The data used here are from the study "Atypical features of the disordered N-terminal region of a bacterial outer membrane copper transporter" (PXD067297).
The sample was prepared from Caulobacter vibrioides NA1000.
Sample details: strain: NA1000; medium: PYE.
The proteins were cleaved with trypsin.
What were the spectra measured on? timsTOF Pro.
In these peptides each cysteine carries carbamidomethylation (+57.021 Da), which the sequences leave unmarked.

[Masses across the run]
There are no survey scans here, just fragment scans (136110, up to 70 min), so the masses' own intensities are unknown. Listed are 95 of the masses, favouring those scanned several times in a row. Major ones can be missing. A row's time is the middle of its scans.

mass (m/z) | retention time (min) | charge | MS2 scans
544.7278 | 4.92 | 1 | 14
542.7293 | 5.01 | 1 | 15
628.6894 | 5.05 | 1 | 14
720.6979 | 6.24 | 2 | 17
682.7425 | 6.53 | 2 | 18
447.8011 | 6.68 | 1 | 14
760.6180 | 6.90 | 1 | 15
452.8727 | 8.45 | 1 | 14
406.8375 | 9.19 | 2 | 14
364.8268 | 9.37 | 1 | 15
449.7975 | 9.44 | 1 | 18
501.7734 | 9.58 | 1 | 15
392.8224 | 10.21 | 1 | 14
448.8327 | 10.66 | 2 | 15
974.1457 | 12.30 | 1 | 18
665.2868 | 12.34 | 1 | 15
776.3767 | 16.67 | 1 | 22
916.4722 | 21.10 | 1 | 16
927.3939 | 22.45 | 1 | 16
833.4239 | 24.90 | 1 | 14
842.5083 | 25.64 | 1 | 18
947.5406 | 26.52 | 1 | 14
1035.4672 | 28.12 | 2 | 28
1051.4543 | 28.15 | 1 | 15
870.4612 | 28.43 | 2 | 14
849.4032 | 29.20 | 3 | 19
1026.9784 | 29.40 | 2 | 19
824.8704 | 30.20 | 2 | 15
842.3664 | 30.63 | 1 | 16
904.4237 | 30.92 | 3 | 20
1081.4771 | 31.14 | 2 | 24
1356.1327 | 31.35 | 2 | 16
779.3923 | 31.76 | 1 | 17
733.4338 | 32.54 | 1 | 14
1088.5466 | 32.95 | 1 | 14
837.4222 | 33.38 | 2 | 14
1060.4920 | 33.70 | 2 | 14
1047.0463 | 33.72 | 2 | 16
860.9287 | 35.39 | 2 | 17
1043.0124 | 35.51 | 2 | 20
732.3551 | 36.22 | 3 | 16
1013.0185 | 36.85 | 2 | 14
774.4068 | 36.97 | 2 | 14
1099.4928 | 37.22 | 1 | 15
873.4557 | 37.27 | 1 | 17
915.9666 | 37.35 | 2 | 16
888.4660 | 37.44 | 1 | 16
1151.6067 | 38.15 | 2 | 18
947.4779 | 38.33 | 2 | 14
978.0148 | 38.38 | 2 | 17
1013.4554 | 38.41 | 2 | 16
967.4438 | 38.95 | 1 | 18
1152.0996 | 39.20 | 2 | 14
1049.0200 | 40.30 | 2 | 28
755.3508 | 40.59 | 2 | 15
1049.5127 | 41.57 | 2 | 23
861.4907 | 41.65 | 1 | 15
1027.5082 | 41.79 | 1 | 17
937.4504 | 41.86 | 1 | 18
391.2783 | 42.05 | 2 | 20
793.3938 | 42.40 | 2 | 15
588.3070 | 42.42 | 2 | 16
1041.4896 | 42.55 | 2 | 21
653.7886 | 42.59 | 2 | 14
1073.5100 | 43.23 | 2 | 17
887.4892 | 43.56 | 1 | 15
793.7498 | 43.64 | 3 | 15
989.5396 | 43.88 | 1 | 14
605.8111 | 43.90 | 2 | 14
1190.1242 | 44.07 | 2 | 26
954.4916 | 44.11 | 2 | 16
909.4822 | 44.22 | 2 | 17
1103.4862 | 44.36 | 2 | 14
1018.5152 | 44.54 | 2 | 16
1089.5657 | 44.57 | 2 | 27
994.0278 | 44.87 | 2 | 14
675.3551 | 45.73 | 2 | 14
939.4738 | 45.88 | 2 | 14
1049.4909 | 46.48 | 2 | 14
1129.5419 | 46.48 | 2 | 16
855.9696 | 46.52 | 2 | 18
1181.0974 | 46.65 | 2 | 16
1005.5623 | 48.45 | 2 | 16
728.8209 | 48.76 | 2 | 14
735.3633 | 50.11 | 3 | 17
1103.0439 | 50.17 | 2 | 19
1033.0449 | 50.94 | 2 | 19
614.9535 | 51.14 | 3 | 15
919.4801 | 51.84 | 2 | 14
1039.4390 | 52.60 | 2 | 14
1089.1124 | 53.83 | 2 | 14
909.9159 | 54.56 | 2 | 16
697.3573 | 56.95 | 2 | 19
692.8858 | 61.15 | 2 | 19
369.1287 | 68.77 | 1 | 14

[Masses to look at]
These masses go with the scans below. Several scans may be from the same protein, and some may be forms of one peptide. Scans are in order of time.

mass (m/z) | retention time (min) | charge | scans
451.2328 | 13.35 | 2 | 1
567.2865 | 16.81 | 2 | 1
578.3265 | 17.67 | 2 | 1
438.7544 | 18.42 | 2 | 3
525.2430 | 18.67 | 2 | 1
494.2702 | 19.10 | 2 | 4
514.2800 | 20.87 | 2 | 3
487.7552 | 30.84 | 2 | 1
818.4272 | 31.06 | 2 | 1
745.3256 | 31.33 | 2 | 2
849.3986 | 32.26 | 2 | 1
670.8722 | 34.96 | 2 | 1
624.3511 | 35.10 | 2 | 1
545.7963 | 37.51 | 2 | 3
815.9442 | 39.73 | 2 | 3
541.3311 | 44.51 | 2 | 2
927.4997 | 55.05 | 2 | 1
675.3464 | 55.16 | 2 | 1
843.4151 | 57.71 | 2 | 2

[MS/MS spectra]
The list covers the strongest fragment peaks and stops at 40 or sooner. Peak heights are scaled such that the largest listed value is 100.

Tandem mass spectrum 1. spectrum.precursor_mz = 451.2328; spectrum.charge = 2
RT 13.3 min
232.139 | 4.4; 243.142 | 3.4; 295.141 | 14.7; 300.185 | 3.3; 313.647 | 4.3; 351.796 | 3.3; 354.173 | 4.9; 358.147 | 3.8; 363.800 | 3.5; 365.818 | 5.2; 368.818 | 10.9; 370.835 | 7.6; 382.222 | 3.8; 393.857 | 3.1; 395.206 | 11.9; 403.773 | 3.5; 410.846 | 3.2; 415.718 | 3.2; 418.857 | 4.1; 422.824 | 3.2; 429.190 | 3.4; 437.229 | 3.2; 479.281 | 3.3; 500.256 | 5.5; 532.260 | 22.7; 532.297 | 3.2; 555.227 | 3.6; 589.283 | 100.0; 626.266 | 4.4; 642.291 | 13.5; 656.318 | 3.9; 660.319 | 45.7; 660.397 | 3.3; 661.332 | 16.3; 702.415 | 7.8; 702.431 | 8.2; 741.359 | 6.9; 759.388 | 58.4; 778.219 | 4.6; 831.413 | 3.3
Sequence: AAVAGHYGR
Match probability: 0.99
Not ruled out: none
Source protein: Aspartate aminotransferase (CCNA_00775, A0A0H3C4K9)
Peak assignments:
232.139	y2+
395.206	y3+
532.260	y4+
589.283	y5+
295.141	y5++
660.319	y6+
759.388	y7+
415.718	y8++
358.147	int(GHY)
429.190	int(AGHY)

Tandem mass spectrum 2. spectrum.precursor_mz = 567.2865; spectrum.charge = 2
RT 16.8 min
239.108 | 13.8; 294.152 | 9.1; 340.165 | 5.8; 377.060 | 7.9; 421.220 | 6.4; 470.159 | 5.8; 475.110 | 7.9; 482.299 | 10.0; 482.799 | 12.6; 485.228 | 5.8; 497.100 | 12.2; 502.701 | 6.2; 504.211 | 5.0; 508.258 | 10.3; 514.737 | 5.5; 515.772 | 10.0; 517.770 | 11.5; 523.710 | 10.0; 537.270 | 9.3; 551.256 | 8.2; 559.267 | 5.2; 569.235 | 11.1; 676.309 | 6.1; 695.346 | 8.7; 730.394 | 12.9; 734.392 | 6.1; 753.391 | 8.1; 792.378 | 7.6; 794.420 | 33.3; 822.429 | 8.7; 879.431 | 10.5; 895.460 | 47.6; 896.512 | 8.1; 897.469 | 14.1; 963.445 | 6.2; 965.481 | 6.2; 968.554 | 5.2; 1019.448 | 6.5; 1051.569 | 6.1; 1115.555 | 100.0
Sequence: THTVSNTAFR
Match probability: 0.90
Not ruled out: none
Source protein: Xanthine dehydrogenase large subunit (CCNA_02701, A0A0H3CAI4)
Peak assignments:
695.346	y6+
794.420	y7+
895.460	y8+
340.165	b3+
421.220	b4-H2O+
508.258	b5-H2O+

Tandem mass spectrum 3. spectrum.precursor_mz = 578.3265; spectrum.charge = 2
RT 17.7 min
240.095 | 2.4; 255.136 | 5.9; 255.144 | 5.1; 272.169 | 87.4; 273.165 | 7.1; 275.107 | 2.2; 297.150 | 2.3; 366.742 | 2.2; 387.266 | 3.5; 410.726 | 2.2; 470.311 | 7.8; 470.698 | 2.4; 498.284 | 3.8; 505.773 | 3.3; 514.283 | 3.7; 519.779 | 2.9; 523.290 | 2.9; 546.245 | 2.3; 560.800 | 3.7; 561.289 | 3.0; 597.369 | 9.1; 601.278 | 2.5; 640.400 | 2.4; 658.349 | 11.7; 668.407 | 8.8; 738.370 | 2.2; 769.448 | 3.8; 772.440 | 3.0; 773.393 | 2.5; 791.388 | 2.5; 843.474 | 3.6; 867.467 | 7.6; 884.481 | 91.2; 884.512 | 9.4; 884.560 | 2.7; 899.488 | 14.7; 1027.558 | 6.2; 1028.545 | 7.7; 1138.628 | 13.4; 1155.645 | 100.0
Sequence: KQGALVATDPR
Match probability: 0.99
Not ruled out: none
Source protein: Zinc dependent phospholipase C/S1-P1 nuclease-family protein (CCNA_01183, A0A0H3C6P5)
Peak assignments:
272.169	y2+
658.349	y6+
899.488	y9+
1027.558	y10+
514.283	y10++
597.369	b6+
668.407	b7+
769.448	b8+
884.481	b9+
255.144	y2-NH3+
505.773	y10-NH3++
297.150	b3-NH3+
867.467	b9-NH3+
1155.645	parent+

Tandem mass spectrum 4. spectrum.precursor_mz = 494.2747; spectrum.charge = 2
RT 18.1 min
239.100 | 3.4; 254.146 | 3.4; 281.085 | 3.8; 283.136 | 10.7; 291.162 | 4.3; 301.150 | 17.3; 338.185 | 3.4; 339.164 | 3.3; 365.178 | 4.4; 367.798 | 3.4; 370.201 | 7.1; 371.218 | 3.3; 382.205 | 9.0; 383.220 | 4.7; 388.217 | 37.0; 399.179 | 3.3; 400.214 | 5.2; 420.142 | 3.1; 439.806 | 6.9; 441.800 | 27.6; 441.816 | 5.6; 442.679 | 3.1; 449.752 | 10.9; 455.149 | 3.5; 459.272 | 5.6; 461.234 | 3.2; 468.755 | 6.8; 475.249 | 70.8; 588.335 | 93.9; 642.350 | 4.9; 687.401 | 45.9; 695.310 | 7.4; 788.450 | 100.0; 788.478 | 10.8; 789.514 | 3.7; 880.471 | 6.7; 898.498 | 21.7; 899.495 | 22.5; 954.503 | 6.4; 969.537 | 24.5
Sequence: AQTVISPSGK
Match probability: 0.99
Not ruled out: none
Source protein: 3-isopropylmalate dehydratase small subunit (leuD, B8GY65)
Peak assignments:
291.162	y3+
388.217	y4+
475.249	y5+
588.335	y6+
687.401	y7+
788.450	y8+
301.150	b3+
400.214	b4+
370.201	y4-H2O+
898.498	y9-H2O+
449.752	y9-H2O++
283.136	b3-H2O+
382.205	b4-H2O+
899.495	y9-H2O+ 13C

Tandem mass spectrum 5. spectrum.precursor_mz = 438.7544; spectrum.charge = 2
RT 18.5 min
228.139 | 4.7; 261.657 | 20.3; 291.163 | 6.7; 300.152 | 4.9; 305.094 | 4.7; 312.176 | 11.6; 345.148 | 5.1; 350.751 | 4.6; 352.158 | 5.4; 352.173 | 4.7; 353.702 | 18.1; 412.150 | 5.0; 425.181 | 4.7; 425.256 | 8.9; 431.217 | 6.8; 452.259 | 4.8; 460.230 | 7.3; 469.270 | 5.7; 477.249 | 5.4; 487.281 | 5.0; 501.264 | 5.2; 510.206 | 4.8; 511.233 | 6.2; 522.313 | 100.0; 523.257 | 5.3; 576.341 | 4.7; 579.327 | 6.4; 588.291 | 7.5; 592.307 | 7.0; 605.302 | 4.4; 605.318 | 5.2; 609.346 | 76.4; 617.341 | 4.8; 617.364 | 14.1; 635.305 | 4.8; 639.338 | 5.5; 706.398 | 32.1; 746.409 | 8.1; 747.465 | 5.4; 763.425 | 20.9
Sequence: LGPSPIHR
Match probability: 0.99
Not ruled out: none
Source protein: Ribonuclease HII (rnhB, B8GZ34)
Peak assignments:
312.176	y2+
425.256	y3+
522.313	y4+
261.657	y4++
609.346	y5+
706.398	y6+
353.702	y6++
763.425	y7+

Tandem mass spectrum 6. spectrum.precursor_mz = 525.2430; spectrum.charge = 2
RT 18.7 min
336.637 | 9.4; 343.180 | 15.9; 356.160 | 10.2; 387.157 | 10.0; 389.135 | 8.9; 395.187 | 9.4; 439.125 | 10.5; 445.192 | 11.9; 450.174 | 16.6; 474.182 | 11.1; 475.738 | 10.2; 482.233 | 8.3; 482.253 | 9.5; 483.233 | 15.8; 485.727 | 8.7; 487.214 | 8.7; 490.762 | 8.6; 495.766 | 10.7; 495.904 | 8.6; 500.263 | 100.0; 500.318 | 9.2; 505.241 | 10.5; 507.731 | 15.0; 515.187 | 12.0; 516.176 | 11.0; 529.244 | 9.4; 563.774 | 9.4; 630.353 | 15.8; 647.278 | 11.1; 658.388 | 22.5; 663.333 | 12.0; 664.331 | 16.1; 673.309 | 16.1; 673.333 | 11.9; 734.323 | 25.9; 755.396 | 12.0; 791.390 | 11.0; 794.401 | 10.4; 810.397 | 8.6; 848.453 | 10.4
Sequence: GSNQYPPMR
Match probability: 0.98
Not ruled out: none
Source protein: Aspartate aminotransferase (CCNA_00775, A0A0H3C4K9)
Peak assignments:
500.263	y4+
663.333	y5+
791.390	y6+
387.157	b4+
647.278	b6+
482.253	y4-H2O+
483.233	y4-NH3+

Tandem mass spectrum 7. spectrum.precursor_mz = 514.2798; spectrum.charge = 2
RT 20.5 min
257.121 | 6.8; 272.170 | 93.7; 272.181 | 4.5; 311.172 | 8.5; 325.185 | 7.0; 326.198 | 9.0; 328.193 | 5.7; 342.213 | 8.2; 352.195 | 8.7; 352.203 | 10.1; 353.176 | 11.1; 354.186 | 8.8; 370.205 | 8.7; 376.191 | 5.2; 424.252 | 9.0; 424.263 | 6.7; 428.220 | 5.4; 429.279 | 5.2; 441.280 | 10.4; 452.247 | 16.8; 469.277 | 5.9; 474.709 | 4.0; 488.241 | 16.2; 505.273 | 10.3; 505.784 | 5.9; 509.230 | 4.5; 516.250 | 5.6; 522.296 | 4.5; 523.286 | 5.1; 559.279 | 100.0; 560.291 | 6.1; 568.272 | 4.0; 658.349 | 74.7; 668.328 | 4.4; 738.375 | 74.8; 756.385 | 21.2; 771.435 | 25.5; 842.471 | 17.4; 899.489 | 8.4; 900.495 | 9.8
Relative to scan 3, this peptide measures about 128.09 Da lighter. Recurring here: scan 3's y2+, y6+ and y9+. Shifted by that mass: that scan's b6+ to 469.277 (b5+ here), b9+ to 756.385 (b8+ here).
Sequence: QGALVATDPR
Match probability: 0.99
Not ruled out: none
Source protein: Zinc dependent phospholipase C/S1-P1 nuclease-family protein (CCNA_01183, A0A0H3C6P5)
Peak assignments:
272.170	y2+
488.241	y4+
559.279	y5+
658.349	y6+
771.435	y7+
842.471	y8+
899.489	y9+
257.121	b3+
370.205	b4+
469.277	b5+
756.385	b8+
352.195	b4-H2O+
353.176	b4-NH3+
452.247	b5-NH3+
522.296	b6-H2O+
523.286	b6-NH3+
738.375	b8-H2O+
342.213	a4+
441.280	a5+
505.273	parent-H2O++

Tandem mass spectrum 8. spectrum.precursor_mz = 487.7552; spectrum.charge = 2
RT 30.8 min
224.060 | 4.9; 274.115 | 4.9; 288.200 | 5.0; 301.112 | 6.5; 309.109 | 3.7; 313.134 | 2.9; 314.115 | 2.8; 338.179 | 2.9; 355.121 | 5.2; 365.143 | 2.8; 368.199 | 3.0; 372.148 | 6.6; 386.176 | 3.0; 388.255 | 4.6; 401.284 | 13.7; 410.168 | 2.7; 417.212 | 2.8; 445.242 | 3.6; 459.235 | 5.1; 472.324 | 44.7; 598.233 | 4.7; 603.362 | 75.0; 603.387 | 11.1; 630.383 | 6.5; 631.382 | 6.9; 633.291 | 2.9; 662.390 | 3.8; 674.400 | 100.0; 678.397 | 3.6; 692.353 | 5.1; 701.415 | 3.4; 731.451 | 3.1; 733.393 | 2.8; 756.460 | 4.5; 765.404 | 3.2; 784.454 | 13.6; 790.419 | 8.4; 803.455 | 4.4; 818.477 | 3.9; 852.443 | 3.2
Sequence: DGQAMALLR
Match probability: 0.99
Not ruled out: none
Source protein: Aminomethyltransferase family protein (CCNA_00389, A0A0H3C3H4)
Peak assignments:
288.200	y2+
401.284	y3+
472.324	y4+
603.362	y5+
674.400	y6+
301.112	b3+
372.148	b4+
355.121	b4-NH3+

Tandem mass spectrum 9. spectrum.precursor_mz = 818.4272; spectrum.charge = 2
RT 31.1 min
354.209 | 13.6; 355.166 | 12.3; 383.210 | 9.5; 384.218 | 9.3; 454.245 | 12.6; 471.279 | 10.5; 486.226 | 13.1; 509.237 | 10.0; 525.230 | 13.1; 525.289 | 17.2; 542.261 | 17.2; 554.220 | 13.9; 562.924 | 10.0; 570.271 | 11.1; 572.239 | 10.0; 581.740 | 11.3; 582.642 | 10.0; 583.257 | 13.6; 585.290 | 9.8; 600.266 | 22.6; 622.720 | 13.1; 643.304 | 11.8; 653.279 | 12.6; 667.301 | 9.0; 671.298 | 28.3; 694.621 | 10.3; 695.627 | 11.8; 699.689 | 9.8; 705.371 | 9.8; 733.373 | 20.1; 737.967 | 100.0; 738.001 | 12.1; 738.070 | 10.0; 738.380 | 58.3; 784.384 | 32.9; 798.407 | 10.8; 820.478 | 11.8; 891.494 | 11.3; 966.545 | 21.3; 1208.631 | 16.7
Sequence: VAGAEDGALLDVAAAHR
Match probability: 0.99
Not ruled out: none
Source protein: Aminomethyltransferase family protein (CCNA_00389, A0A0H3C3H4)
Peak assignments:
383.210	y3+
454.245	y4+
525.289	y5+
1208.631	y12+
733.373	y15++
600.266	b7+
671.298	b8+
784.384	b9+
525.230	b6-H2O+
653.279	b8-H2O+
643.304	a8+

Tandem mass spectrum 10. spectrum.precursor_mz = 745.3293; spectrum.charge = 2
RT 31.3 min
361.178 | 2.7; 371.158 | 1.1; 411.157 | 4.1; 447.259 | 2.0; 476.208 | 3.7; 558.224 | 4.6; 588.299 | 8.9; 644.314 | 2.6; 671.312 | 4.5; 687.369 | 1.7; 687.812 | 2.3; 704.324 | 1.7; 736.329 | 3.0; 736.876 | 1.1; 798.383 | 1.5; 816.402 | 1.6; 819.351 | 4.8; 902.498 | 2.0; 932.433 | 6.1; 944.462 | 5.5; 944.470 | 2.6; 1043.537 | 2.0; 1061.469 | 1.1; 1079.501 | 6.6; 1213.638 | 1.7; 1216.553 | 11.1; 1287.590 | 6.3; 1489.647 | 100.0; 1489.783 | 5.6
Sequence: DSAHFLDLDDEGR
Match probability: 0.99
Not ruled out: none
Source protein: Zinc dependent phospholipase C/S1-P1 nuclease-family protein (CCNA_01183, A0A0H3C6P5)
Peak assignments:
361.178	y3+
476.208	y4+
704.324	y6+
819.351	y7+
932.433	y8+
1079.501	y9+
1216.553	y10+
1287.590	y11+
644.314	y11++
687.812	y12++
411.157	b4+
558.224	b5+
671.312	b6+
1061.469	y9-H2O+
736.329	parent-H2O++
1489.647	parent+

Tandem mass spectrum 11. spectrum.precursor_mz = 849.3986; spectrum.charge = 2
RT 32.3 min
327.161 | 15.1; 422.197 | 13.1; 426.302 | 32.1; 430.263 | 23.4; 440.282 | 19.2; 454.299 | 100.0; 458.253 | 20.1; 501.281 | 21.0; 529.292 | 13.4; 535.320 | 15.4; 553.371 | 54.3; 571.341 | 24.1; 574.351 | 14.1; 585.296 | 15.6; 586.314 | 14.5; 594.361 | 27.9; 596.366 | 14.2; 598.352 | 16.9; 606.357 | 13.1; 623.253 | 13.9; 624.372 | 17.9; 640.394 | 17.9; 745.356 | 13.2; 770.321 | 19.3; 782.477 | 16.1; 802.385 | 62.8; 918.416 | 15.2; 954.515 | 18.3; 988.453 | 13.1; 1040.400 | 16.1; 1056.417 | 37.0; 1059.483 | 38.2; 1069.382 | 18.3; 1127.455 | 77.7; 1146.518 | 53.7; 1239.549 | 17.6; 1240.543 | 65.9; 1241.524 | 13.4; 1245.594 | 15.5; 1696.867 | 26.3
Sequence: SASVLIAGDNFGCGSSR
Match probability: 0.90
Not ruled out: none
Source protein: 3-isopropylmalate dehydratase small subunit (leuD, B8GY65)
Peak assignments:
623.253	y6+
770.321	y7+
1056.417	y10+
1127.455	y11+
1240.543	y12+
458.253	b5+
571.341	b6+
327.161	b4-H2O+
624.372	b7-H2O+
430.263	a5+

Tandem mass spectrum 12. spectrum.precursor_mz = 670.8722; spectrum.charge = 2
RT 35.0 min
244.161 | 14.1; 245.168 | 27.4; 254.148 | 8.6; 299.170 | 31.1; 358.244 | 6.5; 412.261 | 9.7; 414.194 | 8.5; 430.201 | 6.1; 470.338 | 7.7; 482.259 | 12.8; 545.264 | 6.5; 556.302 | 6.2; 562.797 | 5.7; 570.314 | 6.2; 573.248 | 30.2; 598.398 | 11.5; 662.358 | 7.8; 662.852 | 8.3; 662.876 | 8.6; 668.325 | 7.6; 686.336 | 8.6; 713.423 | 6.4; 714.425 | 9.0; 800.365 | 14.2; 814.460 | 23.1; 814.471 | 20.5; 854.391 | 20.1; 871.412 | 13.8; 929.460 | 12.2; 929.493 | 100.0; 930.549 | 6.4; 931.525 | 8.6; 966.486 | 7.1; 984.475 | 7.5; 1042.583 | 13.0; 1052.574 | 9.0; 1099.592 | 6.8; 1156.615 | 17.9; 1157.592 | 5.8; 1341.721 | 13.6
Sequence: LANIDTDQIIPK
Match probability: 0.99
Not ruled out: none
Source protein: 3-isopropylmalate dehydratase small subunit (leuD, B8GY65)
Peak assignments:
244.161	y2+
470.338	y4+
598.398	y5+
713.423	y6+
814.471	y7+
929.493	y8+
1042.583	y9+
1156.615	y10+
299.170	b3+
412.261	b4+
871.412	b8+
570.314	y10-NH3++
854.391	b8-NH3+
966.486	b9-H2O+
662.358	parent-NH3++

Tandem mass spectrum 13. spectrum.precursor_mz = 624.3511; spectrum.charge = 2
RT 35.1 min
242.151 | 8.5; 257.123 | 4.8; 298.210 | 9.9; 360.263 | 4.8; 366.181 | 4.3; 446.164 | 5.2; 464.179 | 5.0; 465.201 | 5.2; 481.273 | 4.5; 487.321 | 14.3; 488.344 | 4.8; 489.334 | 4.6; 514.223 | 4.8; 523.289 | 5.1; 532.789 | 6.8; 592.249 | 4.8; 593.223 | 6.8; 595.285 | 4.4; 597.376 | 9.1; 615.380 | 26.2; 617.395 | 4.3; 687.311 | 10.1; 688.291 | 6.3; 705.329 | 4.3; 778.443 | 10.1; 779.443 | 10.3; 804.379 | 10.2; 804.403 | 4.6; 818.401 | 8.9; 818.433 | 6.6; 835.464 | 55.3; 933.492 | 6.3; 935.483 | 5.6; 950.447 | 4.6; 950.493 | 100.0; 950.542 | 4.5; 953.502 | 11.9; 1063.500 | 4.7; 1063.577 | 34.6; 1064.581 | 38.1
Sequence: AIIDGYQQLVK
Match probability: 0.99
Not ruled out: none
Source protein: Zinc dependent phospholipase C/S1-P1 nuclease-family protein (CCNA_01183, A0A0H3C6P5)
Peak assignments:
487.321	y4+
615.380	y5+
778.443	y6+
835.464	y7+
950.493	y8+
1063.577	y9+
298.210	b3+
818.433	y7-NH3+
523.289	y9-H2O++
242.151	int(QL)
257.123	int(QQ)
464.179	int(DGYQ)
1064.581	y9+ 13C

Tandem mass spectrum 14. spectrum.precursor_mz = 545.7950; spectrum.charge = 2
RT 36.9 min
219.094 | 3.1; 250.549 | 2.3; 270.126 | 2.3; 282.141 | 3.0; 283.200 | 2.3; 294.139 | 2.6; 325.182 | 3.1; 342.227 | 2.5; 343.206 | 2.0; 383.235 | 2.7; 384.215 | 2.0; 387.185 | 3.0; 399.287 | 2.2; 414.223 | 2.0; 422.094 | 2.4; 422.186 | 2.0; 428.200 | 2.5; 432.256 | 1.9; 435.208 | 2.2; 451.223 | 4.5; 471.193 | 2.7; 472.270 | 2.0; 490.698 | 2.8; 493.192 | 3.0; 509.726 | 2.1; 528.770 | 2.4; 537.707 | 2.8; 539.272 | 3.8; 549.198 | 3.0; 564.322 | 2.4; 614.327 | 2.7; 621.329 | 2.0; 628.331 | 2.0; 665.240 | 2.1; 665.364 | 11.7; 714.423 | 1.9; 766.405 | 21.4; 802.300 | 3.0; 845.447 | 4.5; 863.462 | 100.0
Sequence: NLPTTIFER
Match probability: 0.99
Not ruled out: none
Source protein: Aspartate aminotransferase (CCNA_00775, A0A0H3C4K9)
Peak assignments:
451.223	y3+
564.322	y4+
665.364	y5+
766.405	y6+
863.462	y7+
325.182	b3+
845.447	y7-H2O+

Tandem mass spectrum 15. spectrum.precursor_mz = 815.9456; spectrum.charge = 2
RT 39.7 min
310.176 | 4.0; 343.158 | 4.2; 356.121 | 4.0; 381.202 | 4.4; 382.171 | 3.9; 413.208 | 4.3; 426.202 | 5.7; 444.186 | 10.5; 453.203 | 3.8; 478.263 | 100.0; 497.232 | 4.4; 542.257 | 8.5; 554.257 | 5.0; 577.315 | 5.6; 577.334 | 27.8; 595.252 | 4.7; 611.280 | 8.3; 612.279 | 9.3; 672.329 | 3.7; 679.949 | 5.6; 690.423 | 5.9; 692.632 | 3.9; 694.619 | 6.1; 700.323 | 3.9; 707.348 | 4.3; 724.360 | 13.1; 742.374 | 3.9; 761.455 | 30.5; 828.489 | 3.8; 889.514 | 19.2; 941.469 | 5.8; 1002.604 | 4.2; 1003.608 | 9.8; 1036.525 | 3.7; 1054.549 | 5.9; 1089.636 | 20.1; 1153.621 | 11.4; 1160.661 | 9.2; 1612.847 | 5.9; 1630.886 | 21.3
Sequence: AVGDQASIQALVPAYK
Match probability: 0.99
Not ruled out: none
Source protein: Zinc dependent phospholipase C/S1-P1 nuclease-family protein (CCNA_01183, A0A0H3C6P5)
Peak assignments:
310.176	y2+
478.263	y4+
577.334	y5+
690.423	y6+
761.455	y7+
889.514	y8+
1002.604	y9+
1089.636	y10+
1160.661	y11+
343.158	b4+
542.257	b6+
742.374	b8+
941.469	b10+
1054.549	b11+
1153.621	b12+
611.280	b7-H2O+
724.360	b8-H2O+
1630.886	parent+

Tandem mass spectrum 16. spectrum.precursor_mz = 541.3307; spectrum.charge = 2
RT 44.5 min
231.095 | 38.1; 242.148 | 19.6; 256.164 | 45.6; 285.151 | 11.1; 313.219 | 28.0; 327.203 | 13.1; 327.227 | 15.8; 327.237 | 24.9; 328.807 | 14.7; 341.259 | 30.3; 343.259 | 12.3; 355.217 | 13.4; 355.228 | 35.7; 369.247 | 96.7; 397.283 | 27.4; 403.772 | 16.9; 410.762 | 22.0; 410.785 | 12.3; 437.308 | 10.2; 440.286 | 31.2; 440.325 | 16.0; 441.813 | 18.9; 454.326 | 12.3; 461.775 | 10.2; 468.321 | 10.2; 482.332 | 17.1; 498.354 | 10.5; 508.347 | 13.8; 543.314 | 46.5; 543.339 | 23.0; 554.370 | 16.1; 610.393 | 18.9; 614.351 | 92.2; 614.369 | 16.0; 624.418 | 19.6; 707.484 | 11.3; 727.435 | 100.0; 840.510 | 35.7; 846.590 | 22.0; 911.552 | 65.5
Sequence: VLALAAALATPA
Match probability: 0.65
Not ruled out: none
Source protein: Zinc dependent phospholipase C/S1-P1 nuclease-family protein (CCNA_01183, A0A0H3C6P5), if the peptide is right
Peak assignments:
543.314	y6+
614.351	y7+
397.283	b4+
468.321	b5+
610.393	b7+
440.325	a5+

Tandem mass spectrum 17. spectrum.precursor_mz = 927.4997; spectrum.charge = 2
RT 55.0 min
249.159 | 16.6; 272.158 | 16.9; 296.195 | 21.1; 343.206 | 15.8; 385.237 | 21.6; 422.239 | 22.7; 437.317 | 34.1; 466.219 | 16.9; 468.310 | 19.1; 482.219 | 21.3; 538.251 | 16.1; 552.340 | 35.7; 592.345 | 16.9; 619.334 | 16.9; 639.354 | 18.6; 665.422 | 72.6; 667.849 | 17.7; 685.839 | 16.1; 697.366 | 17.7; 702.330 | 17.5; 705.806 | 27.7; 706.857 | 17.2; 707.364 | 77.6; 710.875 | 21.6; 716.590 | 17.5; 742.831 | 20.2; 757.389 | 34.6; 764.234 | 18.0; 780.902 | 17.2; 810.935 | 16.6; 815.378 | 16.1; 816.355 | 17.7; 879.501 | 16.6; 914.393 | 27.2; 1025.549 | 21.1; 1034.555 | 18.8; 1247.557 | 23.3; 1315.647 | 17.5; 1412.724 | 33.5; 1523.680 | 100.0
Sequence: GLAVTPAFALVDGNYAFK
Match probability: 0.40
Not ruled out: none
Source protein: Ribonuclease HII (rnhB, B8GZ34), if the peptide is right
Peak assignments:
1315.647	y12+
1412.724	y13+
706.857	y13++
757.389	y14++
592.345	b7-H2O+

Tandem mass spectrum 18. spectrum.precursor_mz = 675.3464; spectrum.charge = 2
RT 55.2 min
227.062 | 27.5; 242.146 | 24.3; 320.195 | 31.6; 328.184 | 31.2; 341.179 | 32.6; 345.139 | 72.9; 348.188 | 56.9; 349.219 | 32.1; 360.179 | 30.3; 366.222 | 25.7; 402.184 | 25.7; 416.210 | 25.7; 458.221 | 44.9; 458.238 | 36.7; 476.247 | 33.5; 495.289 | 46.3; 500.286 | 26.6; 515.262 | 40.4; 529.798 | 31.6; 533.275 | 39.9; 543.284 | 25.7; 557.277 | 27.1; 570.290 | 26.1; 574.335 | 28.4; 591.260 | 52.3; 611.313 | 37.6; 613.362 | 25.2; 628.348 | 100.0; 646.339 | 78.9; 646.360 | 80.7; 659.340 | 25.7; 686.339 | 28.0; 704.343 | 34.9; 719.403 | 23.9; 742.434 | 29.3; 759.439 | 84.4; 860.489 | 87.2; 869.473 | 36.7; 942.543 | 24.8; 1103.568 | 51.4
Sequence: SFLQGLLTQDVE
Match probability: 0.99
Not ruled out: none
Source protein: Aminomethyltransferase family protein (CCNA_00389, A0A0H3C3H4)
Peak assignments:
591.260	y5+
704.343	y6+
348.188	b3+
476.247	b4+
533.275	b5+
646.360	b6+
759.439	b7+
860.489	b8+
1103.568	b10+
686.339	y6-H2O+
458.238	b4-H2O+
515.262	b5-H2O+
628.348	b6-H2O+
320.195	a3+
345.139	int(TQD)
458.221	int(LTQD)

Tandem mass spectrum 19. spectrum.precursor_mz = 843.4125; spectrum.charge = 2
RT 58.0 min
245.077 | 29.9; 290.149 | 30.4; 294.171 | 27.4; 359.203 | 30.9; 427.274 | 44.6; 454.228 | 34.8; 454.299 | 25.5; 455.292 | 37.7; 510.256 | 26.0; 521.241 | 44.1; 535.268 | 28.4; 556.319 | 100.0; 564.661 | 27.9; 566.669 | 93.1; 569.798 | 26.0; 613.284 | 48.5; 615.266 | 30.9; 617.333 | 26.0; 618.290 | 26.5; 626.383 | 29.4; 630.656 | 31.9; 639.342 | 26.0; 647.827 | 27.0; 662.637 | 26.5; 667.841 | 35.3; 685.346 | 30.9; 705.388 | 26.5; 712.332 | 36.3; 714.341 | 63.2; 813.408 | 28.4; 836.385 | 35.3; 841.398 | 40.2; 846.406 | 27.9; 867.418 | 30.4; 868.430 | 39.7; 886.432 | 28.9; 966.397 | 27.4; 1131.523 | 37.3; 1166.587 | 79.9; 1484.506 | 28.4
Sequence: MLPITFDGPPPPFGAE
Match probability: 0.60
Not ruled out: none
Source protein: Aminomethyltransferase family protein (CCNA_00389, A0A0H3C3H4), if the peptide is right
Peak assignments:
714.341	y7+
868.430	y9+
556.319	b5+
1166.587	b11+

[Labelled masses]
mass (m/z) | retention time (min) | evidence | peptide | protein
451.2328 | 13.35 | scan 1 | AAVAGHYGR | Aspartate aminotransferase (A0A0H3C4K9)
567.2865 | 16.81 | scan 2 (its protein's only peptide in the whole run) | THTVSNTAFR | Xanthine dehydrogenase large subunit (A0A0H3CAI4) (rests on one peptide)
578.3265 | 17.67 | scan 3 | KQGALVATDPR | Zinc dependent phospholipase C/S1-P1 nuclease-family protein (A0A0H3C6P5)
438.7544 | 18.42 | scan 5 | LGPSPIHR | rnhB
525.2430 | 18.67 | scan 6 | GSNQYPPMR | Aspartate aminotransferase (A0A0H3C4K9)
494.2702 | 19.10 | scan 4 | AQTVISPSGK | leuD
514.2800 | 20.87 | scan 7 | QGALVATDPR | Zinc dependent phospholipase C/S1-P1 nuclease-family protein (A0A0H3C6P5)
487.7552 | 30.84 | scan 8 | DGQAMALLR | Aminomethyltransferase family protein (A0A0H3C3H4)
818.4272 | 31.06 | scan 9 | VAGAEDGALLDVAAAHR | Aminomethyltransferase family protein (A0A0H3C3H4)
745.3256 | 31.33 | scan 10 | DSAHFLDLDDEGR | Zinc dependent phospholipase C/S1-P1 nuclease-family protein (A0A0H3C6P5)
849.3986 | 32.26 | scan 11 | SASVLIAGDNFGCGSSR | leuD
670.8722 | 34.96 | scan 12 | LANIDTDQIIPK | leuD
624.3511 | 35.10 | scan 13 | AIIDGYQQLVK | Zinc dependent phospholipase C/S1-P1 nuclease-family protein (A0A0H3C6P5)
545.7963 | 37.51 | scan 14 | NLPTTIFER | Aspartate aminotransferase (A0A0H3C4K9)
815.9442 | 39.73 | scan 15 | AVGDQASIQALVPAYK | Zinc dependent phospholipase C/S1-P1 nuclease-family protein (A0A0H3C6P5)
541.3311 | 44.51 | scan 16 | VLALAAALATPA (uncertain) | Zinc dependent phospholipase C/S1-P1 nuclease-family protein (A0A0H3C6P5), if the peptide is right
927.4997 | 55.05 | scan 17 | GLAVTPAFALVDGNYAFK (only a guess) | rnhB, if the peptide is right
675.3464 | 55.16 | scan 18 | SFLQGLLTQDVE | Aminomethyltransferase family protein (A0A0H3C3H4)
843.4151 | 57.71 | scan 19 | MLPITFDGPPPPFGAE (uncertain) | Aminomethyltransferase family protein (A0A0H3C3H4), if the peptide is right

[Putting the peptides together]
- Scans 1, 6 and 14: 3 peptides of Aspartate aminotransferase (CCNA_00775, A0A0H3C4K9). These scans cover residues 8-16, 53-61 and 68-76 of its 385 residues.
- Scans 3, 7, 10, 13 and 15: 5 peptides of Zinc dependent phospholipase C/S1-P1 nuclease-family protein (CCNA_01183, A0A0H3C6P5). These scans cover residues 81-93, 132-142, 230-245 and 274-284 of its 342 residues. Scan 16 may belong here too.
- Scans 4, 11 and 12: 3 peptides of 3-isopropylmalate dehydratase small subunit (leuD, B8GY65). These scans cover residues 16-27, 67-83 and 146-155 of its 202 residues.
- Scans 8, 9 and 18: 3 peptides of Aminomethyltransferase family protein (CCNA_00389, A0A0H3C3H4). These scans cover residues 24-35, 60-76 and 230-238 of its 263 residues. Scan 19 may belong here too.